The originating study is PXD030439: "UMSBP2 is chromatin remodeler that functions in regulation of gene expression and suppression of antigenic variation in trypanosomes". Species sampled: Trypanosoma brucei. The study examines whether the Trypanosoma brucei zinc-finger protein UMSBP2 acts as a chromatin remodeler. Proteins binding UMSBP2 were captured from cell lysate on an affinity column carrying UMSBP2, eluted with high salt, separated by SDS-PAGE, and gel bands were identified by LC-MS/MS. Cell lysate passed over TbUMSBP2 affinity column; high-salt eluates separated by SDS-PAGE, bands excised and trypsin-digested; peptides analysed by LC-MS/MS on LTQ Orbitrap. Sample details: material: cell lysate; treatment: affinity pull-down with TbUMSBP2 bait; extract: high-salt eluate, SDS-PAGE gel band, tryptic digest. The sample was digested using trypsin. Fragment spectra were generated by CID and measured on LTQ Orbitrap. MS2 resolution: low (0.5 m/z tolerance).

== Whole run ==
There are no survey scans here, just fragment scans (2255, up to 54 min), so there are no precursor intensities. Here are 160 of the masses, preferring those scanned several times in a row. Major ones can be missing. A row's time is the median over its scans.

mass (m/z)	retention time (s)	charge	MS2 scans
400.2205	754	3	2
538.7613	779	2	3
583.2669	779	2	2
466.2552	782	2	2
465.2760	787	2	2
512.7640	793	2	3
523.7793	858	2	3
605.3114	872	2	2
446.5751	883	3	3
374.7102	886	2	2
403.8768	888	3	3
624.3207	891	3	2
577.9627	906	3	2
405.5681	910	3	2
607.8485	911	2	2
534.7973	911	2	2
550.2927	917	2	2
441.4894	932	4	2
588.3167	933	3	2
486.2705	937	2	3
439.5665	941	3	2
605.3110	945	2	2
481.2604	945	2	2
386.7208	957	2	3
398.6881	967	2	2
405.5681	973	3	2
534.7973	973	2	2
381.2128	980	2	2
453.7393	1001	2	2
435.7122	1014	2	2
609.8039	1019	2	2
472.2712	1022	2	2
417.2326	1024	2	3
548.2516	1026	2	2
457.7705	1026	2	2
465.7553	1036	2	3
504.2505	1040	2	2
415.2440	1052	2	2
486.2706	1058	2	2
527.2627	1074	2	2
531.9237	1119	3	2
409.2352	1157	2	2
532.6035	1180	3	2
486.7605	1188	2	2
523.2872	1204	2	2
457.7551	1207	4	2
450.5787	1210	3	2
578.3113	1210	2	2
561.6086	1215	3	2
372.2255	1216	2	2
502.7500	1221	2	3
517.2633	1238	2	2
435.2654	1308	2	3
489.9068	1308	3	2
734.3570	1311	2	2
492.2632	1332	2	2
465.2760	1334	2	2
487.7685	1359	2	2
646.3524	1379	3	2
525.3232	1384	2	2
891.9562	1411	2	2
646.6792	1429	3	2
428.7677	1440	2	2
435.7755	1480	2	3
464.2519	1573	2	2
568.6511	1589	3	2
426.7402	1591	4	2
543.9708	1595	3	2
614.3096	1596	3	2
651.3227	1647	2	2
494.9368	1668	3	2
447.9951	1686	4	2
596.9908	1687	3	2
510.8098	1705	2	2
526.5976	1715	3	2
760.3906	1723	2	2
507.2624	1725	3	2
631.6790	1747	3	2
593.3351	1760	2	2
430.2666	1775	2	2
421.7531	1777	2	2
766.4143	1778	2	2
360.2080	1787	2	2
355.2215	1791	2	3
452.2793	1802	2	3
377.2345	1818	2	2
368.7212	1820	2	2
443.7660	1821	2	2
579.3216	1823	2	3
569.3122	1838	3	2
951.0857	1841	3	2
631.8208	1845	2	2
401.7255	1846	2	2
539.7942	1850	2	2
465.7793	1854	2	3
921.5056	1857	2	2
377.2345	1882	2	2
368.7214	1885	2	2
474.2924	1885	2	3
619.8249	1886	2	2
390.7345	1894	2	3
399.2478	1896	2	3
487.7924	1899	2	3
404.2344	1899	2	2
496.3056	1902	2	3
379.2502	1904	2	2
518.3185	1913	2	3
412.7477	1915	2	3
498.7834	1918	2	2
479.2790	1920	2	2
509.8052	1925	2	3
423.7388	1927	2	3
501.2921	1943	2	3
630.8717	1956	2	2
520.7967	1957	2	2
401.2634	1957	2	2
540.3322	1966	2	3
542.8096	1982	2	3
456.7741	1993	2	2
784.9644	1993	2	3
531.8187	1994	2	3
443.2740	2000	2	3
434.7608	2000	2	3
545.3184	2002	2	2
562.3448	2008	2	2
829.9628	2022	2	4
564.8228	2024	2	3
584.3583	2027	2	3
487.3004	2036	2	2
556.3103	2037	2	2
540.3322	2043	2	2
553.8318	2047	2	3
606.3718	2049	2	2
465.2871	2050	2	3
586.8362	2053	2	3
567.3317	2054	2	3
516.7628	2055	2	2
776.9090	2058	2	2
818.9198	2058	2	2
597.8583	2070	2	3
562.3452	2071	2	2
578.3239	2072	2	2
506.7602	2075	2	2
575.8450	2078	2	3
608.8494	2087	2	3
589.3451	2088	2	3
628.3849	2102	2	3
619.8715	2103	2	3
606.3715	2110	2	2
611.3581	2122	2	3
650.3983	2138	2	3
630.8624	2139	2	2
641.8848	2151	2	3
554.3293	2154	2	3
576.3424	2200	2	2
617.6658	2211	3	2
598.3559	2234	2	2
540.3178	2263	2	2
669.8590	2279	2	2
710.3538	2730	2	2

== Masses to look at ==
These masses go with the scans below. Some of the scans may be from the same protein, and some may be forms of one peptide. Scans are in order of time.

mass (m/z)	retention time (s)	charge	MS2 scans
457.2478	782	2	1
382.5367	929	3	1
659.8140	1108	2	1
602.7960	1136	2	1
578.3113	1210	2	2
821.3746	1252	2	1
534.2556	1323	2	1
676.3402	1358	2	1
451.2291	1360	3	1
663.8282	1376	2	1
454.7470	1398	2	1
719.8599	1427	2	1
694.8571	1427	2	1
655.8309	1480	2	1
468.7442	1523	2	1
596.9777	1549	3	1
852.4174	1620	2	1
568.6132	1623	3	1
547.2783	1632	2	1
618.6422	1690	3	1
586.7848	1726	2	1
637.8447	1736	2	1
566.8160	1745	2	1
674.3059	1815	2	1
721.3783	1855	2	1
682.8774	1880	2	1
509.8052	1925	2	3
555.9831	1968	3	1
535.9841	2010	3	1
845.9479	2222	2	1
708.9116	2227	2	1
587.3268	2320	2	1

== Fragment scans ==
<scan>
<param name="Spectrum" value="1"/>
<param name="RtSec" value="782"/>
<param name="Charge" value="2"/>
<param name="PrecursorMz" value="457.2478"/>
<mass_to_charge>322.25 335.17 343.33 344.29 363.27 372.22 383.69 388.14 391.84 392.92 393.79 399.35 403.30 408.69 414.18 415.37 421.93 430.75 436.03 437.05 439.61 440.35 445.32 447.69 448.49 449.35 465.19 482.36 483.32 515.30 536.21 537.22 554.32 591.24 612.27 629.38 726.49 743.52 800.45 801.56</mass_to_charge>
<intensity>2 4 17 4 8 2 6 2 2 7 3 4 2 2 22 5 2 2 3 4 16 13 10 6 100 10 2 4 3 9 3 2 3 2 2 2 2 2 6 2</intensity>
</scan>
Top hit: IGNNTAPAR
Reliability: 0.99
Protein: 73 kDa paraflagellar rod protein (Tb03.26J7.510, Q580L2)
Annotated peaks:
* 343.33 = y3
* 399.35 = b4
* 414.18 = y4
* 415.37 = y4 iso1
* 448.49 = prec-H2O^2
* 482.36 = b5-H2O
* 515.30 = y5
* 554.32 = b6-NH3
* 726.49 = y7-NH3
* 743.52 = y7
* 800.45 = y8
* 801.56 = y8 iso1

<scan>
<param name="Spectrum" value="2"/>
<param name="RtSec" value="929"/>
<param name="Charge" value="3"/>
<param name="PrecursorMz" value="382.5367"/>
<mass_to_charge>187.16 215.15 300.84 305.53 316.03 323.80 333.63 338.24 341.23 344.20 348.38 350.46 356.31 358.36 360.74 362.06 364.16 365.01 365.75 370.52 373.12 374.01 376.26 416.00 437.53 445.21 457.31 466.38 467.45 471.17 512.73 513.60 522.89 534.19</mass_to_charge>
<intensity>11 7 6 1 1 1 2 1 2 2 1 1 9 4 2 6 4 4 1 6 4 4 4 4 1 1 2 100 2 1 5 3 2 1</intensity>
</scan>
Top hit: TLTDDTARPR
Reliability: 0.99
Protein: Fatty acyl CoA syntetase 1 (Tb09.160.2770, Q38FC0)
Annotated peaks:
* 187.16 = a2
* 215.15 = b2
* 300.84 = y5^2
* 358.36 = y6^2
* 416.00 = y7^2
* 466.38 = y8^2
* 522.89 = y9^2

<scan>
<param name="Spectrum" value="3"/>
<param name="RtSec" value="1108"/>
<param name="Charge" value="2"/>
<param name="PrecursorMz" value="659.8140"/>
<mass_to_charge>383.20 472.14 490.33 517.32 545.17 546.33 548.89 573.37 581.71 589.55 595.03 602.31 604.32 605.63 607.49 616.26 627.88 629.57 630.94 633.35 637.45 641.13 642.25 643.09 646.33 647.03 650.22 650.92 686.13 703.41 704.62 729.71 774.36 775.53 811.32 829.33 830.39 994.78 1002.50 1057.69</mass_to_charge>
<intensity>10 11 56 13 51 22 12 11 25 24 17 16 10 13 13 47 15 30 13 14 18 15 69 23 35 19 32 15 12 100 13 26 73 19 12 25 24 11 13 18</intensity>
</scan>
Top hit: GVC[Carbamidomethyl]EVAGGVNNSR
Reliability: 0.99
Protein: Intraflagellar transport protein component, putative (Tb10.61.1590, Q388B0)
Annotated peaks:
* 472.14 = y4-H2O
* 490.33 = y4
* 517.32 = a5
* 545.17 = b5
* 546.33 = b5 iso1
* 581.71 = y11^2
* 589.55 = y5
* 616.26 = b6
* 646.33 = y6
* 650.92 = prec-H2O^2
* 703.41 = y7
* 774.36 = y8
* 775.53 = y8 iso1
* 811.32 = b9-H2O
* 829.33 = b9
* 1002.50 = y10

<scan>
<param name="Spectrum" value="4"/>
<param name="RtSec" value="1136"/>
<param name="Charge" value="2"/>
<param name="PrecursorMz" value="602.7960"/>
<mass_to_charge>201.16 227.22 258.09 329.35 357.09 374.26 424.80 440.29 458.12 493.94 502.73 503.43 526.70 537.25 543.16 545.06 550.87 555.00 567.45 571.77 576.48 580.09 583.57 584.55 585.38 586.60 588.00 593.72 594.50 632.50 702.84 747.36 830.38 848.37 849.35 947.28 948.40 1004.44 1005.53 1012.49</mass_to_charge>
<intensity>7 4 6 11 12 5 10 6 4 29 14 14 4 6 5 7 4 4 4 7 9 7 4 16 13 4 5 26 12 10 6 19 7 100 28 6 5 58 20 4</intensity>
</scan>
Top hit: SIGVTDEEQAR
Reliability: 0.99
Protein: Fatty acyl CoA syntetase 1 (Tb09.160.2770, Q38FC0)
Annotated peaks:
* 201.16 = b2
* 258.09 = b3
* 329.35 = a4
* 357.09 = b4
* 374.26 = y3
* 424.80 = y7^2
* 440.29 = b5-H2O
* 458.12 = b5
* 493.94 = y9-H2O^2
* 502.73 = y9^2
* 503.43 = y4
* 593.72 = prec-H2O^2
* 632.50 = y5
* 747.36 = y6
* 830.38 = y7-H2O
* 848.37 = y7
* 849.35 = y7 iso1
* 947.28 = y8
* 1004.44 = y9
* 1005.53 = y9 iso1
* 1012.49 = b10-H2O

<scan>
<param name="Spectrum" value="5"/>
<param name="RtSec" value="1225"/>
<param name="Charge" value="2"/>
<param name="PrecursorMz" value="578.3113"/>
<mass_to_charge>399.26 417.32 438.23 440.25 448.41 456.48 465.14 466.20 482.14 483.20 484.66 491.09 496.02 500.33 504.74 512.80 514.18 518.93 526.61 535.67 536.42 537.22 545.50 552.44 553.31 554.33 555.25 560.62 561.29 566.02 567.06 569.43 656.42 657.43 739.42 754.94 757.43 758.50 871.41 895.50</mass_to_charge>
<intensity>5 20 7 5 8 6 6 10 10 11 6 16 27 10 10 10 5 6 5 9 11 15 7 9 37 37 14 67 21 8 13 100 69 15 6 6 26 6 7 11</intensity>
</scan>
Top hit: IGNNTAPARLE
Reliability: 0.99
Protein: 73 kDa paraflagellar rod protein (Tb03.26J7.510, Q580L2)
Annotated peaks:
* 417.32 = y3
* 448.41 = b9^2
* 483.20 = b5-NH3
* 500.33 = b5
* 553.31 = b6-H2O
* 554.33 = b6-NH3
* 555.25 = b6-NH3 iso1
* 569.43 = prec-H2O^2
* 656.42 = y6
* 657.43 = y6 iso1
* 757.43 = y7
* 758.50 = y7 iso1
* 871.41 = y8
* 895.50 = b9

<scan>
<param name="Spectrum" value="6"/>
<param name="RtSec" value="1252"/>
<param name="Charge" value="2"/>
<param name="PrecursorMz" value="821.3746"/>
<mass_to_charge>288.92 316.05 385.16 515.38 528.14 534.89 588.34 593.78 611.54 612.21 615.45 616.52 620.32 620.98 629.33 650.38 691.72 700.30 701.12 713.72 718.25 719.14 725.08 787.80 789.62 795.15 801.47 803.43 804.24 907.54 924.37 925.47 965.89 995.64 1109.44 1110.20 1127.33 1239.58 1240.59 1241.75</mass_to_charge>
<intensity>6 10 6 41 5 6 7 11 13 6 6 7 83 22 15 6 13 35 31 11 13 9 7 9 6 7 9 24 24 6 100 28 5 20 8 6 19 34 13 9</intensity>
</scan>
Top hit: ELC[Carbamidomethyl]PM[Oxidation]APPNTPENR
Reliability: 0.99
Protein: Golgi/lysosome glycoprotein 1 (Tb08.26N11.310, Q581Z5)
Annotated peaks:
* 288.92 = y2
* 385.16 = b3-H2O
* 515.38 = y4
* 611.54 = y11-H2O^2
* 616.52 = y5
* 620.32 = y11^2
* 629.33 = b5-H2O
* 700.30 = b6-H2O or y12^2
* 718.25 = b6
* 907.54 = y8-NH3
* 924.37 = y8
* 925.47 = y8 iso1
* 995.64 = y9
* 1109.44 = b10-H2O
* 1127.33 = b10
* 1239.58 = y11
* 1240.59 = y11 iso1

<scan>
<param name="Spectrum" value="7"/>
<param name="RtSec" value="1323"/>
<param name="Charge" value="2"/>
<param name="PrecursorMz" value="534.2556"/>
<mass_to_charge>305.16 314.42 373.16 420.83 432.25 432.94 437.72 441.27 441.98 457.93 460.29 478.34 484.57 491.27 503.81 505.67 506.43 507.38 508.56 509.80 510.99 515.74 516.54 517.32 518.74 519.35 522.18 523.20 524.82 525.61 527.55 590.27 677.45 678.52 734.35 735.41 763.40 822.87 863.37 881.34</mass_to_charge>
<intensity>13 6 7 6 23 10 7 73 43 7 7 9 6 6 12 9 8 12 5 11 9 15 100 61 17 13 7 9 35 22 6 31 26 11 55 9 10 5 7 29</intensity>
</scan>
Top hit: ADFGSGDITGK
Reliability: 0.99
Protein: Intraflagellar transport protein component, putative (Tb10.61.1590, Q388B0)
Annotated peaks:
* 305.16 = y3
* 373.16 = b4-H2O
* 441.27 = y9^2
* 460.29 = b5-H2O
* 478.34 = b5
* 524.82 = prec-H2O^2
* 590.27 = y6
* 677.45 = y7
* 678.52 = y7 iso1
* 734.35 = y8
* 735.41 = y8 iso1
* 763.40 = b8
* 863.37 = y9-H2O
* 881.34 = y9

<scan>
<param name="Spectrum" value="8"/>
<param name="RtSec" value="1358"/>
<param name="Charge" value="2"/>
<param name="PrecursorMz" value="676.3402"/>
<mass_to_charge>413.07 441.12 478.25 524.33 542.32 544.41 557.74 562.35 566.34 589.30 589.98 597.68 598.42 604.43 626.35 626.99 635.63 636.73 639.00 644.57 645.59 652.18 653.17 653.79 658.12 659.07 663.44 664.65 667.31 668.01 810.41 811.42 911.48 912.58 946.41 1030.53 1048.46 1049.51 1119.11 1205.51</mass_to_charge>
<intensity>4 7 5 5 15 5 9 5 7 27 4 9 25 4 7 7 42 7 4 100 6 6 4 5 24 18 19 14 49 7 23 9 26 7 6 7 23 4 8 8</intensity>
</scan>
Top hit: GVM[Oxidation]HTFGSLTASK
Reliability: 0.99
Protein: Fatty acyl CoA syntetase 1 (Tb09.160.2770, Q38FC0)
Annotated peaks:
* 413.07 = a4
* 441.12 = b4
* 542.32 = b5
* 589.30 = y6-NH3 or y11-H2O^2
* 598.42 = y11^2
* 663.44 = y7
* 667.31 = prec-H2O^2
* 810.41 = y8
* 811.42 = y8 iso1
* 911.48 = y9
* 912.58 = y9 iso1
* 946.41 = b9
* 1030.53 = y10-H2O
* 1048.46 = y10
* 1049.51 = y10 iso1
* 1205.51 = b12

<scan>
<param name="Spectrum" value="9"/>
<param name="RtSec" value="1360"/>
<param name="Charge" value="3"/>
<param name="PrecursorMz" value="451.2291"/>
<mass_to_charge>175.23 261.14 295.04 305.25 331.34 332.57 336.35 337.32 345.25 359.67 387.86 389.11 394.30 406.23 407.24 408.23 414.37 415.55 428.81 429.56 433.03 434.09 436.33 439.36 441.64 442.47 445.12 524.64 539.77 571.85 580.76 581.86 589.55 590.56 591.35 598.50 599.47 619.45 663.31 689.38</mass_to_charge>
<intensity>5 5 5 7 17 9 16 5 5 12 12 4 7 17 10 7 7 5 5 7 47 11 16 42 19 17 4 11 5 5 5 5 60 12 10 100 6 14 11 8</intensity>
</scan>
Top hit: GVM[Oxidation]HTFGSLTASK
Reliability: 0.90
Protein: Fatty acyl CoA syntetase 1 (Tb09.160.2770, Q38FC0)
Annotated peaks:
* 305.25 = y3
* 336.35 = b6-H2O^2
* 345.25 = b6^2
* 406.23 = y4
* 524.64 = b10^2 or y10^2
* 589.55 = y11-H2O^2
* 598.50 = y11^2
* 663.31 = y7
* 689.38 = b6

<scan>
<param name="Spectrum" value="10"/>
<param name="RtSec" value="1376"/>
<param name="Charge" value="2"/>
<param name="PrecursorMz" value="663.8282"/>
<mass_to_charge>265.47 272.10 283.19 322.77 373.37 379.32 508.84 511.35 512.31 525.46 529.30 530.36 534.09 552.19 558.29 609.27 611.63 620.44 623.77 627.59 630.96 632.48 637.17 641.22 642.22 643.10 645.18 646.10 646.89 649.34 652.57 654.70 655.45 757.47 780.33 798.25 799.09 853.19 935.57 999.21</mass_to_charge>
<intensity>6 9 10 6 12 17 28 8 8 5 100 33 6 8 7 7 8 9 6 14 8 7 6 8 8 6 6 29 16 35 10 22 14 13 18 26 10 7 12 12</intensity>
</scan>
Top hit: FYGSDLDTRPR
Reliability: 0.99
Protein: Golgi/lysosome glycoprotein 1 (Tb08.26N11.310, Q581Z5)
Annotated peaks:
* 272.10 = y2
* 283.19 = a2
* 322.77 = y5^2
* 379.32 = y6^2
* 508.84 = y9^2
* 511.35 = y4-H2O
* 529.30 = y4
* 530.36 = y4 iso1
* 552.19 = b5-H2O
* 654.70 = prec-H2O^2
* 757.47 = y6
* 780.33 = b7-H2O
* 798.25 = b7
* 799.09 = b7 iso1

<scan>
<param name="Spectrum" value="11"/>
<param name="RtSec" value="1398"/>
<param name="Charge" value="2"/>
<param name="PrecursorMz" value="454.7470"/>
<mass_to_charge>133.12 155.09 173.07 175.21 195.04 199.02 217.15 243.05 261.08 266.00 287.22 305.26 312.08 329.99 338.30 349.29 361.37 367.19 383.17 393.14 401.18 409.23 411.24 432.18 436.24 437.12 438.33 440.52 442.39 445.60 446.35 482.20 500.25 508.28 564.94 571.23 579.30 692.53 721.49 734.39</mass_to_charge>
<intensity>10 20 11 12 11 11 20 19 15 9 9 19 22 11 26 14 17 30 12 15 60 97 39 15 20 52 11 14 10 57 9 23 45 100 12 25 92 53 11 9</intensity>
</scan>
Top hit: DTLAVAYR
Reliability: 0.99
Protein: Fatty acyl CoA syntetase 1 (Tb09.160.2770, Q38FC0)
Annotated peaks:
* 175.21 = y1
* 199.02 = b2-H2O
* 217.15 = b2
* 312.08 = b3-H2O
* 338.30 = y2
* 383.17 = b4-H2O
* 401.18 = b4
* 409.23 = y3
* 445.60 = prec-H2O^2
* 482.20 = b5-H2O
* 500.25 = b5
* 508.28 = y4
* 571.23 = b6
* 579.30 = y5
* 692.53 = y6
* 734.39 = b7

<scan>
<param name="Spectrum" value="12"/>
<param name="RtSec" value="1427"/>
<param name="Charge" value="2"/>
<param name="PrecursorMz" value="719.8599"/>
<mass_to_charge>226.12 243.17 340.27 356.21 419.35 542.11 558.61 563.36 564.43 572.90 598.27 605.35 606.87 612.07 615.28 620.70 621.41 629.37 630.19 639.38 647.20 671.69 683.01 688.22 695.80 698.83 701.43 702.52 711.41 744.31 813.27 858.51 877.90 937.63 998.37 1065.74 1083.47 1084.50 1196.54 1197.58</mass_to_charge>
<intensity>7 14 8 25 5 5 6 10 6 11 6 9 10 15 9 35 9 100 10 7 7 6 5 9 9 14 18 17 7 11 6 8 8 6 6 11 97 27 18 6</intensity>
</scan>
Top hit: no reliable match

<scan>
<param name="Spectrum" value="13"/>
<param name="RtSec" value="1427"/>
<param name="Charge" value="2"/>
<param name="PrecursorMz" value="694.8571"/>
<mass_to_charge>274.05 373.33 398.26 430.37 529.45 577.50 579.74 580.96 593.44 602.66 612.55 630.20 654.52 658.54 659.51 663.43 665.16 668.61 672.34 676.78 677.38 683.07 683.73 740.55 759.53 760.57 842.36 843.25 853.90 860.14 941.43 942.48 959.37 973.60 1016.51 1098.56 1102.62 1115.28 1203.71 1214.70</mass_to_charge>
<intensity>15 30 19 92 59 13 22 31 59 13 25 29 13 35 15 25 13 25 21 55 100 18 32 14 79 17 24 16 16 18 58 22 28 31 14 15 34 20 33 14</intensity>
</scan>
Top hit: ANTEDVTEVGVVR
Reliability: 0.99
Protein: Golgi/lysosome glycoprotein 1 (Tb08.26N11.310, Q581Z5)
Annotated peaks:
* 373.33 = y3
* 398.26 = b4-H2O
* 430.37 = y4
* 529.45 = y5
* 602.66 = y11^2
* 630.20 = b6
* 658.54 = y6
* 759.53 = y7
* 760.57 = y7 iso1
* 842.36 = b8-H2O
* 843.25 = b8-H2O iso1
* 941.43 = b9-H2O
* 959.37 = b9
* 973.60 = y9
* 1016.51 = b10
* 1098.56 = b11-NH3
* 1102.62 = y10
* 1203.71 = y11
* 1214.70 = b12

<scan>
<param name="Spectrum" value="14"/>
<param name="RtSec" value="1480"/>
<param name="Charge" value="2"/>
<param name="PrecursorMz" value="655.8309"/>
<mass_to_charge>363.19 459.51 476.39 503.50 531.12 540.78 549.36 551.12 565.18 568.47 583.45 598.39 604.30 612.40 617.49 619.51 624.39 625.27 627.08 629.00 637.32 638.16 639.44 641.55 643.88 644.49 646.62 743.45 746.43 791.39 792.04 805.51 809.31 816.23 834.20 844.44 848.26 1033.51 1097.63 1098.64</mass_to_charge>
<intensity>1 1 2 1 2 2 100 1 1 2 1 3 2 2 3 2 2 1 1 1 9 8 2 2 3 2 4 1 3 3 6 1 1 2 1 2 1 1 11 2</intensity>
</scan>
Top hit: NVPGVTGYQGYR
Reliability: 0.40
Protein: Intraflagellar transport protein component, putative (Tb10.61.1590, Q388B0), if the peptide is right
Annotated peaks:
* 549.36 = y10^2
* 1097.63 = y10
* 1098.64 = y10 iso1

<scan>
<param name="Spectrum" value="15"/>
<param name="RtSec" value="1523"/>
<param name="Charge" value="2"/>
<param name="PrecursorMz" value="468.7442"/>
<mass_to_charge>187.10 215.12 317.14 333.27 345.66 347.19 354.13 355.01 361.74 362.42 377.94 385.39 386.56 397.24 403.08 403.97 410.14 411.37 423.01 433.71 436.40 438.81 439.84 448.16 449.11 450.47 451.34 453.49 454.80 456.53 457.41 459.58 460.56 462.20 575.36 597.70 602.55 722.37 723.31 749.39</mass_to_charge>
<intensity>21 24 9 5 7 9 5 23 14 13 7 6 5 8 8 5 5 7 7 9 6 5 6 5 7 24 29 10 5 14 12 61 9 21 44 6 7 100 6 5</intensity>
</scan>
Top hit: DVFIDTAR
Reliability: 0.99
Protein: Golgi/lysosome glycoprotein 1 (Tb08.26N11.310, Q581Z5)
Annotated peaks:
* 187.10 = a2
* 215.12 = b2
* 347.19 = y3
* 361.74 = y6^2
* 411.37 = y7^2
* 459.58 = prec-H2O^2
* 462.20 = y4
* 575.36 = y5
* 722.37 = y6
* 723.31 = y6 iso1

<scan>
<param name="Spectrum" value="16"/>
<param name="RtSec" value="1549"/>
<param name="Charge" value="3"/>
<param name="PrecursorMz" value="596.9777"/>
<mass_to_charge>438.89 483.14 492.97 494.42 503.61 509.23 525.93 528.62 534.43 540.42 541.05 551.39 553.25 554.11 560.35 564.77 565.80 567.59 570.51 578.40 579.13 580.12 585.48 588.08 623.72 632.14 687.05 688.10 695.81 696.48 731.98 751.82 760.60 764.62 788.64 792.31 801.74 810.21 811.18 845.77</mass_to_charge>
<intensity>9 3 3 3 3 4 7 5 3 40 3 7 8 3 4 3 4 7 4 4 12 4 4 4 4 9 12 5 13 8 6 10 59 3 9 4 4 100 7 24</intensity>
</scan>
Top hit: VAVEQQEELPRDFTK
Reliability: 0.99
Protein: Intraflagellar transport protein component, putative (Tb10.61.1590, Q388B0)
Annotated peaks:
* 438.89 = y7^2
* 540.42 = y13^3
* 632.14 = y10^2
* 687.05 = y11-H2O^2
* 695.81 = y11^2
* 751.82 = y12-NH3^2 or y12-H2O^2
* 760.60 = y12^2
* 810.21 = y13^2
* 845.77 = y14^2

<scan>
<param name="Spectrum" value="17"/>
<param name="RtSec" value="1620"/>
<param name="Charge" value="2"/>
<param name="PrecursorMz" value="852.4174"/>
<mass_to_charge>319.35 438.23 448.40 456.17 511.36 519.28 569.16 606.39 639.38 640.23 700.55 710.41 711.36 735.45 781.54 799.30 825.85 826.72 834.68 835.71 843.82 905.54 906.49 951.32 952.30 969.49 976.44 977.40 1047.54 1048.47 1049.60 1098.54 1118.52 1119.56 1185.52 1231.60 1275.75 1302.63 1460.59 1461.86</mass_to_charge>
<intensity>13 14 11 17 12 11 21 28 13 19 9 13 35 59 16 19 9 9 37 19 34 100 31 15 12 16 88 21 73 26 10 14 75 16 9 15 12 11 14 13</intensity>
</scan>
Top hit: QGSEALAAAGIESAEGSR
Reliability: 0.99
Protein: Golgi/lysosome glycoprotein 1 (Tb08.26N11.310, Q581Z5)
Annotated peaks:
* 319.35 = y3
* 448.40 = y4
* 456.17 = b5-NH3
* 519.28 = y5
* 569.16 = b6-NH3
* 606.39 = y6
* 639.38 = b7-H2O
* 640.23 = b7-NH3
* 710.41 = b8-H2O
* 711.36 = b8-NH3
* 735.45 = y7
* 799.30 = b9
* 843.82 = prec-H2O^2
* 905.54 = y9
* 906.49 = y9 iso1
* 969.49 = b11
* 976.44 = y10
* 977.40 = y10 iso1
* 1047.54 = y11
* 1048.47 = y11 iso1
* 1098.54 = b12
* 1118.52 = y12
* 1119.56 = y12 iso1
* 1185.52 = b13
* 1231.60 = y13
* 1302.63 = y14

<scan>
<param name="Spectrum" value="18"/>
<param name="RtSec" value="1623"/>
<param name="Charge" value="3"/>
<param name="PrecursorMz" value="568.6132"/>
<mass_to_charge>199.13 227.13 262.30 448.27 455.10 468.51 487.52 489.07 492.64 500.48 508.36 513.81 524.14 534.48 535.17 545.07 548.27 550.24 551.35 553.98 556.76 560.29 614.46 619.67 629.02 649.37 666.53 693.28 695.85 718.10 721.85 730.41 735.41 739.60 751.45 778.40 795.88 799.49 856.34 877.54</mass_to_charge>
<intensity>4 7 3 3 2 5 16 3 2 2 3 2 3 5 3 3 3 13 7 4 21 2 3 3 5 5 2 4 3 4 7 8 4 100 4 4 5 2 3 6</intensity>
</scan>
The same neutral mass as scan 17, in a different charge state and at about the same time. Recurring here: that scan's b9, y4 and y7.
Top hit: QGSEALAAAGIESAEGSR
Reliability: 0.90
Protein: Golgi/lysosome glycoprotein 1 (Tb08.26N11.310, Q581Z5)
Annotated peaks:
* 262.30 = y2
* 448.27 = y4
* 550.24 = b12^2
* 721.85 = b16^2
* 735.41 = y7
* 799.49 = b9
* 856.34 = b10

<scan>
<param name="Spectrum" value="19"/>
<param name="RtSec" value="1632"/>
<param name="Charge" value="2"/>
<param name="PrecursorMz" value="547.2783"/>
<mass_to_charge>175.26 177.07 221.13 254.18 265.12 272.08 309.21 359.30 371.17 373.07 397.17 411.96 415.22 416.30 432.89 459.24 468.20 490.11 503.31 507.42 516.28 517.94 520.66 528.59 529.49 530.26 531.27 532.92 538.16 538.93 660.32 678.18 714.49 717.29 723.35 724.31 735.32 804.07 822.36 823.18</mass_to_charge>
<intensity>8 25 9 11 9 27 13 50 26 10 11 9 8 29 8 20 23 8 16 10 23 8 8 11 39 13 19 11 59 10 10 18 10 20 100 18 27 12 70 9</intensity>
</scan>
Top hit: GTLVC[Carbamidomethyl]FGSPR
Reliability: 0.99
Protein: Fatty acyl CoA syntetase 1 (Tb09.160.2770, Q38FC0)
Annotated peaks:
* 254.18 = y2-H2O or b3-H2O
* 272.08 = y2 or b3
* 359.30 = y3
* 371.17 = b4
* 416.30 = y4
* 468.20 = y8^2
* 531.27 = b5
* 538.16 = prec-H2O^2
* 660.32 = b6-H2O
* 678.18 = b6
* 717.29 = b7-H2O
* 723.35 = y6
* 724.31 = y6 iso1
* 735.32 = b7
* 822.36 = y7
* 823.18 = y7 iso1

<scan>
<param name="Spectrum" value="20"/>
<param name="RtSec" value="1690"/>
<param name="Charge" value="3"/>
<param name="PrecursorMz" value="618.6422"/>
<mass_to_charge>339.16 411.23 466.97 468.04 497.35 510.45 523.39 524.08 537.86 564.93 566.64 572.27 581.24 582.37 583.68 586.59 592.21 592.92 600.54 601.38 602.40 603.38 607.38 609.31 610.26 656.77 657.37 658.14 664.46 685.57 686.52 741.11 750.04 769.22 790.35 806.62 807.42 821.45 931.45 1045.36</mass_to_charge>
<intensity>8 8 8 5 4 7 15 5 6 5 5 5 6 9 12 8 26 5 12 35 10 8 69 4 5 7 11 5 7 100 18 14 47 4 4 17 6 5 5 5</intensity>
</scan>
Top hit: QNLEGGPINC[Carbamidomethyl]NFVVHR
Reliability: 0.99
Protein: C2 domain-containing protein (Tb07.28B13.500, Q57WH0)
Annotated peaks:
* 339.16 = b3-NH3
* 411.23 = y3
* 510.45 = y4
* 523.39 = y8^2
* 581.24 = b6-H2O
* 582.37 = b6-NH3
* 656.77 = y11^2
* 657.37 = y5
* 685.57 = y12^2
* 741.11 = y13-H2O^2
* 750.04 = y13^2
* 806.62 = y14^2
* 931.45 = y7
* 1045.36 = y8

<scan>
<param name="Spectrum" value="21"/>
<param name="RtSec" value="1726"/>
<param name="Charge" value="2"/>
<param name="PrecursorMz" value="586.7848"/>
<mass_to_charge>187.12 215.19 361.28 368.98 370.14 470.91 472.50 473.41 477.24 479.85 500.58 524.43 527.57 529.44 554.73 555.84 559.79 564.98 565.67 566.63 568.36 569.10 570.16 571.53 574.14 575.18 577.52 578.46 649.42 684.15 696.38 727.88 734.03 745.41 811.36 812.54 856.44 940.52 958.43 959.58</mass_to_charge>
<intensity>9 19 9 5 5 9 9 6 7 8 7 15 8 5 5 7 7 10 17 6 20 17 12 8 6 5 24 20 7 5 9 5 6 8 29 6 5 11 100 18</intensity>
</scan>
Top hit: TLFDTAYADR
Reliability: 0.99
Protein: Fatty acyl CoA syntetase 1 (Tb09.160.2770, Q38FC0)
Annotated peaks:
* 187.12 = a2
* 215.19 = b2
* 361.28 = y3
* 470.91 = y8-H2O^2
* 477.24 = b4
* 479.85 = y8^2
* 524.43 = y4
* 649.42 = b6
* 696.38 = y6
* 811.36 = y7
* 940.52 = y8-H2O
* 958.43 = y8
* 959.58 = y8 iso1

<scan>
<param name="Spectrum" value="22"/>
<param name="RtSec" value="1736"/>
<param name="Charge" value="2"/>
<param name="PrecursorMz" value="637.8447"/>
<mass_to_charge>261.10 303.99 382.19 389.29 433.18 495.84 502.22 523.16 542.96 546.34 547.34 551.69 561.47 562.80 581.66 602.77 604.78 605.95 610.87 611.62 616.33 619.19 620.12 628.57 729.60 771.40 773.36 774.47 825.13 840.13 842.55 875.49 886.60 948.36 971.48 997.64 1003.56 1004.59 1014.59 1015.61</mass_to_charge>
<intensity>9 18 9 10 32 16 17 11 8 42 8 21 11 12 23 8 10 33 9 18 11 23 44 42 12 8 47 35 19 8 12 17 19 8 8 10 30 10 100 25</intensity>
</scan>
Top hit: LM[Oxidation]QINIIEER
Reliability: 0.99
Protein: C2 domain-containing protein (Tb07.28B13.500, Q57WH0)
Annotated peaks:
* 261.10 = b2
* 303.99 = y2
* 389.29 = b3
* 433.18 = y3
* 502.22 = b4
* 546.34 = y4
* 547.34 = y4 iso1
* 581.66 = y9^2
* 616.33 = b5
* 628.57 = prec-H2O^2
* 729.60 = b6
* 773.36 = y6
* 842.55 = b7
* 886.60 = y7
* 971.48 = b8
* 997.64 = y8-NH3
* 1014.59 = y8
* 1015.61 = y8 iso1

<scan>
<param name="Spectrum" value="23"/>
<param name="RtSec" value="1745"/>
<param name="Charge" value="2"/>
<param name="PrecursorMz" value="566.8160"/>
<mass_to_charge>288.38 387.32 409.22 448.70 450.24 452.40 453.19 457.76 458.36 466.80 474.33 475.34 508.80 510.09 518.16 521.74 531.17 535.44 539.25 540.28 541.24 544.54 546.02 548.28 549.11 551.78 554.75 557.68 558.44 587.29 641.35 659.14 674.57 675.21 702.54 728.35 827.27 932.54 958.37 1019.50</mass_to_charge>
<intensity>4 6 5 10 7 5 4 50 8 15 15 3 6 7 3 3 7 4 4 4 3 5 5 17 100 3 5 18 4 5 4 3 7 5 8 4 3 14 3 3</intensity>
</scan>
Top hit: LSTEDLSVIR
Reliability: 0.99
Protein: Intraflagellar transport protein component, putative (Tb10.61.1590, Q388B0)
Annotated peaks:
* 288.38 = y2
* 387.32 = y3
* 457.76 = y8-H2O^2
* 466.80 = y8^2
* 474.33 = y4
* 475.34 = y4 iso1
* 557.68 = prec-H2O^2
* 587.29 = y5
* 641.35 = b6-H2O
* 702.54 = y6
* 728.35 = b7-H2O
* 932.54 = y8
* 958.37 = b9
* 1019.50 = y9

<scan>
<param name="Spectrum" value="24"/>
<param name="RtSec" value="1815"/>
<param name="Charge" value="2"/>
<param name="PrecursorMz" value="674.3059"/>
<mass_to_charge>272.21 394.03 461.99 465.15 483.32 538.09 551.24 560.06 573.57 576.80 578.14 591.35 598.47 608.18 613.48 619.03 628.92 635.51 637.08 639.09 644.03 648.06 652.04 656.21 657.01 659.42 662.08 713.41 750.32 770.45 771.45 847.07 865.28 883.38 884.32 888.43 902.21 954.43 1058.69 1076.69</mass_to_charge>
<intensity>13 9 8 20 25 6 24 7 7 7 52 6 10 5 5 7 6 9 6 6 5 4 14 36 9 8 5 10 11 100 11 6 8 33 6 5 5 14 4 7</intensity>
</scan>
Top hit: DMFALGDDPNPR
Reliability: 0.99
Protein: Golgi/lysosome glycoprotein 1 (Tb08.26N11.310, Q581Z5)
Annotated peaks:
* 272.21 = y2
* 394.03 = b3
* 465.15 = b4
* 483.32 = y4
* 551.24 = y10^2
* 578.14 = b5
* 598.47 = y5
* 635.51 = b6
* 713.41 = y6
* 750.32 = b7
* 770.45 = y7
* 771.45 = y7 iso1
* 865.28 = b8
* 883.38 = y8
* 884.32 = y8 iso1
* 954.43 = y9
* 1076.69 = b10

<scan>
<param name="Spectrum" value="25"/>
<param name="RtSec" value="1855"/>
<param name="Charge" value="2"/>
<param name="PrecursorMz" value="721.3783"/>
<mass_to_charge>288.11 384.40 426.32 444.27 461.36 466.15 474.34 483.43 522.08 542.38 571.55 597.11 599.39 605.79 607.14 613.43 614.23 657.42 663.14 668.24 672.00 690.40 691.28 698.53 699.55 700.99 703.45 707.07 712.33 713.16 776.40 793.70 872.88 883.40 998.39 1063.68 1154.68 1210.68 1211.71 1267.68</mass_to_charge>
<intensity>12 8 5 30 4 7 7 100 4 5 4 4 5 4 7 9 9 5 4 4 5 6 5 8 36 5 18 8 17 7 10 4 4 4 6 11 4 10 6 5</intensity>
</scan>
Top hit: TLFDTAYADRLR
Reliability: 0.95
Protein: Fatty acyl CoA syntetase 1 (Tb09.160.2770, Q38FC0)
Annotated peaks:
* 288.11 = y2
* 426.32 = y3-H2O
* 444.27 = y3
* 483.43 = y8^2
* 542.38 = y4-NH3
* 613.43 = y5-NH3
* 614.23 = y10^2
* 712.33 = prec-H2O^2
* 776.40 = y6-NH3
* 883.40 = b8
* 998.39 = b9
* 1154.68 = b10
* 1210.68 = y10-NH3
* 1211.71 = y10-NH3 iso1
* 1267.68 = b11

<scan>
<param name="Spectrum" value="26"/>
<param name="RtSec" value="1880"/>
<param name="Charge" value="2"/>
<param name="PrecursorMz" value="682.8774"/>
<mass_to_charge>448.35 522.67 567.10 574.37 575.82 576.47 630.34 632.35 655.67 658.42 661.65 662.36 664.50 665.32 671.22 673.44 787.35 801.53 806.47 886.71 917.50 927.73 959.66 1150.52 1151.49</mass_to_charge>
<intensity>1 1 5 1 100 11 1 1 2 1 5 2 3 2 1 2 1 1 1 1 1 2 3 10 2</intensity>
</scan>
Top hit: TLPSNYLQTLSK
Reliability: 0.90
Protein: Golgi/lysosome glycoprotein 1 (Tb08.26N11.310, Q581Z5)
Annotated peaks:
* 567.10 = y10-H2O^2
* 575.82 = y10^2
* 576.47 = y5
* 1150.52 = y10
* 1151.49 = y10 iso1

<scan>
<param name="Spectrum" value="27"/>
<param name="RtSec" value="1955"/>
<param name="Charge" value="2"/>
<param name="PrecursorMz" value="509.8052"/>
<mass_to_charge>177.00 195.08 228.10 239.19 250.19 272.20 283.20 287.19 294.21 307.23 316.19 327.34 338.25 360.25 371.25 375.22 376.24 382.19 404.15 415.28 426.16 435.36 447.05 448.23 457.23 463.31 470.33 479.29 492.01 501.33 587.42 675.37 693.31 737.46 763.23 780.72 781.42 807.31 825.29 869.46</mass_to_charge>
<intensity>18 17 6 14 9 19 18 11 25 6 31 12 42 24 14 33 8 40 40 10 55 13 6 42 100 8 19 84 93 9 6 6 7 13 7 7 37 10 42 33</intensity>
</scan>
Top hit: no peptide assigned

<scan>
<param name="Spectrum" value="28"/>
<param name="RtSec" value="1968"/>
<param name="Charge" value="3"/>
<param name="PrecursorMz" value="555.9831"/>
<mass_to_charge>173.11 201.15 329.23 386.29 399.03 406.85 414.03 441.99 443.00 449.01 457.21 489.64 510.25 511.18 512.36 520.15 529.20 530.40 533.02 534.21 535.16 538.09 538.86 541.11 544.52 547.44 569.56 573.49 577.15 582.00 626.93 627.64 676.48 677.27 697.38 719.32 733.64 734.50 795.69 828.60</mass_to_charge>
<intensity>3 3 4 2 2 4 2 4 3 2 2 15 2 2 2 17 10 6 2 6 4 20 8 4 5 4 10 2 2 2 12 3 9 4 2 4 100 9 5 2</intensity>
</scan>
Top hit: SINVDPRDPVSVLVR
Reliability: 0.99
Protein: C2 domain-containing protein (Tb07.28B13.500, Q57WH0)
Annotated peaks:
* 173.11 = a2
* 201.15 = b2
* 489.64 = y13^3 or b9-NH3^2
* 529.20 = b5
* 547.44 = b10^2
* 569.56 = y10^2
* 573.49 = y5
* 626.93 = y11^2
* 676.48 = y12^2
* 733.64 = y13^2

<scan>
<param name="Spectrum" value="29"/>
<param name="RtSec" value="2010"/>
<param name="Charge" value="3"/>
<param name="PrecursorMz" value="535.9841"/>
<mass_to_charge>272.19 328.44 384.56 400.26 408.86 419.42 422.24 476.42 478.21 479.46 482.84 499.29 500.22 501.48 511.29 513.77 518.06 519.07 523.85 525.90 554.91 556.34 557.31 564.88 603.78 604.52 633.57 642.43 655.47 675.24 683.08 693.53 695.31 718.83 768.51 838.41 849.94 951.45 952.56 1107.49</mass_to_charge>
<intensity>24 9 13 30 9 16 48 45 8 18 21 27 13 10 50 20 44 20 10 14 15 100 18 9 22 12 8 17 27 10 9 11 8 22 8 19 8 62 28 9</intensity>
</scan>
Top hit: VAAVSDVPVLVGVQPR
Reliability: 0.99
Protein: Golgi/lysosome glycoprotein 1 (Tb08.26N11.310, Q581Z5)
Annotated peaks:
* 272.19 = y2
* 328.44 = y6^2
* 400.26 = y3
* 476.42 = b10^2
* 482.84 = y9^2
* 499.29 = y4
* 525.90 = b11^2
* 556.34 = y5
* 557.31 = y5 iso1
* 603.78 = b13^2
* 633.57 = y12^2
* 642.43 = b7
* 655.47 = y6
* 683.08 = y13^2
* 718.83 = y14^2
* 768.51 = y7
* 838.41 = b9
* 951.45 = b10
* 952.56 = b10 iso1

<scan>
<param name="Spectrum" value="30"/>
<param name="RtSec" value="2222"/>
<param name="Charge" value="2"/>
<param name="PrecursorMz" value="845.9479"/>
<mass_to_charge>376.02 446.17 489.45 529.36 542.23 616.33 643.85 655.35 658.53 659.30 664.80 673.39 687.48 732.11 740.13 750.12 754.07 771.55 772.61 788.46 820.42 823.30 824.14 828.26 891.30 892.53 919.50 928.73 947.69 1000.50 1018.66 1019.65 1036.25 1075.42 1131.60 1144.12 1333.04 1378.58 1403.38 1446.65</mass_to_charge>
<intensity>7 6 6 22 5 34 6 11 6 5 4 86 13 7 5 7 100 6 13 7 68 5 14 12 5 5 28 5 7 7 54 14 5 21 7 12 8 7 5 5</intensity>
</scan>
Top hit: LAPYDIVVFGSPQER
Reliability: 0.99
Protein: Intraflagellar transport protein component, putative (Tb10.61.1590, Q388B0)
Annotated peaks:
* 529.36 = y4
* 542.23 = b5-H2O
* 616.33 = y5
* 655.35 = b6-H2O or y6-H2O
* 673.39 = y6 or b6
* 754.07 = y13^2
* 772.61 = b7
* 820.42 = y7
* 919.50 = y8
* 1018.66 = y9
* 1019.65 = y9 iso1
* 1075.42 = b10
* 1131.60 = y10

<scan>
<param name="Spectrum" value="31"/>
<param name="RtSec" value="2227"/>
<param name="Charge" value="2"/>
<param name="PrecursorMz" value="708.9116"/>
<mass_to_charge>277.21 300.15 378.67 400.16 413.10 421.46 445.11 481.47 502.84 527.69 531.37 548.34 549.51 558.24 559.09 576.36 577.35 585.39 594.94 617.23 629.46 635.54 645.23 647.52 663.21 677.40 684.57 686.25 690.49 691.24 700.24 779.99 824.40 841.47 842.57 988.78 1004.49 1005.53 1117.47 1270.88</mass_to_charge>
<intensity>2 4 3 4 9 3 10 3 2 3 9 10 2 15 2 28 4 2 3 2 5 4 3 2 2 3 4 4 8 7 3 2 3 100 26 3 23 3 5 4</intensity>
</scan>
Top hit: LGELYPSVGQLLK
Reliability: 0.90
Protein: Fatty acyl CoA syntetase 1 (Tb09.160.2770, Q38FC0)
Annotated peaks:
* 300.15 = b3
* 413.10 = b4
* 502.84 = y9^2
* 548.34 = a5
* 558.24 = y5 or b5-H2O
* 576.36 = b5
* 577.35 = b5 iso1
* 645.23 = a6
* 824.40 = y8-NH3
* 841.47 = y8
* 842.57 = y8 iso1
* 1004.49 = y9
* 1005.53 = y9 iso1
* 1117.47 = y10

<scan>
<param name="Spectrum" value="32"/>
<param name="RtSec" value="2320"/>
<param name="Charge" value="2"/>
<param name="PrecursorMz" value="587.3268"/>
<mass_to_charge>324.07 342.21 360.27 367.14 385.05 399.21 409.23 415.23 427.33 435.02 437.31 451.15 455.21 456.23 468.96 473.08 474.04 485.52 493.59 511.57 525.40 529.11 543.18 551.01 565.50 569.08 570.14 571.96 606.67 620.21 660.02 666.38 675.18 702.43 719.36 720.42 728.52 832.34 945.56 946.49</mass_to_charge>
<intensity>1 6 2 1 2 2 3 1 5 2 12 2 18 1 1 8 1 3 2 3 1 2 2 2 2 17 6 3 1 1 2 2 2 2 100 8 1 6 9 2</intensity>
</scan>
Top hit: EVLIPGGWFR
Reliability: 0.99
Protein: Fatty acyl CoA syntetase 1 (Tb09.160.2770, Q38FC0)
Annotated peaks:
* 342.21 = b3
* 427.33 = a4
* 437.31 = b4-H2O
* 455.21 = b4
* 456.23 = b4 iso1
* 473.08 = y8^2
* 719.36 = y6
* 720.42 = y6 iso1
* 832.34 = y7
* 945.56 = y8
* 946.49 = y8 iso1

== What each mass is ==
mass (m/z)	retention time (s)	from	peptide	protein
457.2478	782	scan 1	IGNNTAPAR	Tb03.26J7.510
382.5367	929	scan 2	TLTDDTARPR	Fatty acyl CoA syntetase 1 (Q38FC0)
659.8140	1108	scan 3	GVC[Carbamidomethyl]EVAGGVNNSR	Intraflagellar transport protein component, putative (Q388B0)
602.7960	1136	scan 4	SIGVTDEEQAR	Fatty acyl CoA syntetase 1 (Q38FC0)
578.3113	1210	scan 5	IGNNTAPARLE	Tb03.26J7.510
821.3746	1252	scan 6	ELC[Carbamidomethyl]PM[Oxidation]APPNTPENR	Tb08.26N11.310
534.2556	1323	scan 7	ADFGSGDITGK	Intraflagellar transport protein component, putative (Q388B0)
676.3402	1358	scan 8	GVM[Oxidation]HTFGSLTASK	Fatty acyl CoA syntetase 1 (Q38FC0)
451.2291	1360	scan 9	GVM[Oxidation]HTFGSLTASK	Fatty acyl CoA syntetase 1 (Q38FC0)
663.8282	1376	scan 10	FYGSDLDTRPR	Tb08.26N11.310
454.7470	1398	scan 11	DTLAVAYR	Fatty acyl CoA syntetase 1 (Q38FC0)
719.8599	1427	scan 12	not assigned	-
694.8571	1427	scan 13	ANTEDVTEVGVVR	Tb08.26N11.310
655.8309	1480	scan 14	NVPGVTGYQGYR (only a guess)	Intraflagellar transport protein component, putative (Q388B0), if the peptide is right
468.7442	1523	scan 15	DVFIDTAR	Tb08.26N11.310
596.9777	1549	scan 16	VAVEQQEELPRDFTK	Intraflagellar transport protein component, putative (Q388B0)
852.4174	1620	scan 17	QGSEALAAAGIESAEGSR	Tb08.26N11.310
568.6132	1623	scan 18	QGSEALAAAGIESAEGSR	Tb08.26N11.310
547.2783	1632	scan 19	GTLVC[Carbamidomethyl]FGSPR	Fatty acyl CoA syntetase 1 (Q38FC0)
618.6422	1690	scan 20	QNLEGGPINC[Carbamidomethyl]NFVVHR	Tb07.28B13.500
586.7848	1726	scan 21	TLFDTAYADR	Fatty acyl CoA syntetase 1 (Q38FC0)
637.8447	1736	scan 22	LM[Oxidation]QINIIEER	Tb07.28B13.500
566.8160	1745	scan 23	LSTEDLSVIR	Intraflagellar transport protein component, putative (Q388B0)
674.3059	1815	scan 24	DMFALGDDPNPR	Tb08.26N11.310
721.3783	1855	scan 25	TLFDTAYADRLR	Fatty acyl CoA syntetase 1 (Q38FC0)
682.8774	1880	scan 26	TLPSNYLQTLSK	Tb08.26N11.310
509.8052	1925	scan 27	likely a PEG-type polymer or detergent, one of a series 44.026 Da apart in neutral mass	-
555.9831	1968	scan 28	SINVDPRDPVSVLVR	Tb07.28B13.500
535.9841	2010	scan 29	VAAVSDVPVLVGVQPR	Tb08.26N11.310
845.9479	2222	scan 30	LAPYDIVVFGSPQER	Intraflagellar transport protein component, putative (Q388B0)
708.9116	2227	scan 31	LGELYPSVGQLLK	Fatty acyl CoA syntetase 1 (Q38FC0)
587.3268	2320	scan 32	EVLIPGGWFR	Fatty acyl CoA syntetase 1 (Q38FC0)

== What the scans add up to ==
- Scans 1 and 5: 2 peptides of 73 kDa paraflagellar rod protein (Tb03.26J7.510, Q580L2). These scans cover residues 579-589 of its 589 residues.
- Scans 2, 4, 8, 9, 11, 19, 21, 25, 31 and 32: 9 peptides of Fatty acyl CoA syntetase 1 (Tb09.160.2770, Q38FC0). These scans cover residues 50-60, 84-91, 279-291, 333-352, 390-401, 472-484 and 528-537 of its 698 residues.
- Scans 3, 7, 16, 23 and 30: 5 peptides of Intraflagellar transport protein component, putative (Tb10.61.1590, Q388B0). These scans cover residues 74-98, 357-371, 564-574 and 634-646 of its 655 residues. Scan 14 may belong here too.
- Scans 6, 10, 13, 15, 17, 18, 24, 26 and 29: 8 peptides of Golgi/lysosome glycoprotein 1 (Tb08.26N11.310, Q581Z5). These scans cover residues 162-177, 252-259, 268-280, 311-321, 418-431, 446-457 and 511-540 of its 616 residues.
- Scans 20, 22 and 28: 3 peptides of C2 domain-containing protein (Tb07.28B13.500, Q57WH0). These scans cover residues 69-78, 139-153 and 271-286 of its 1241 residues.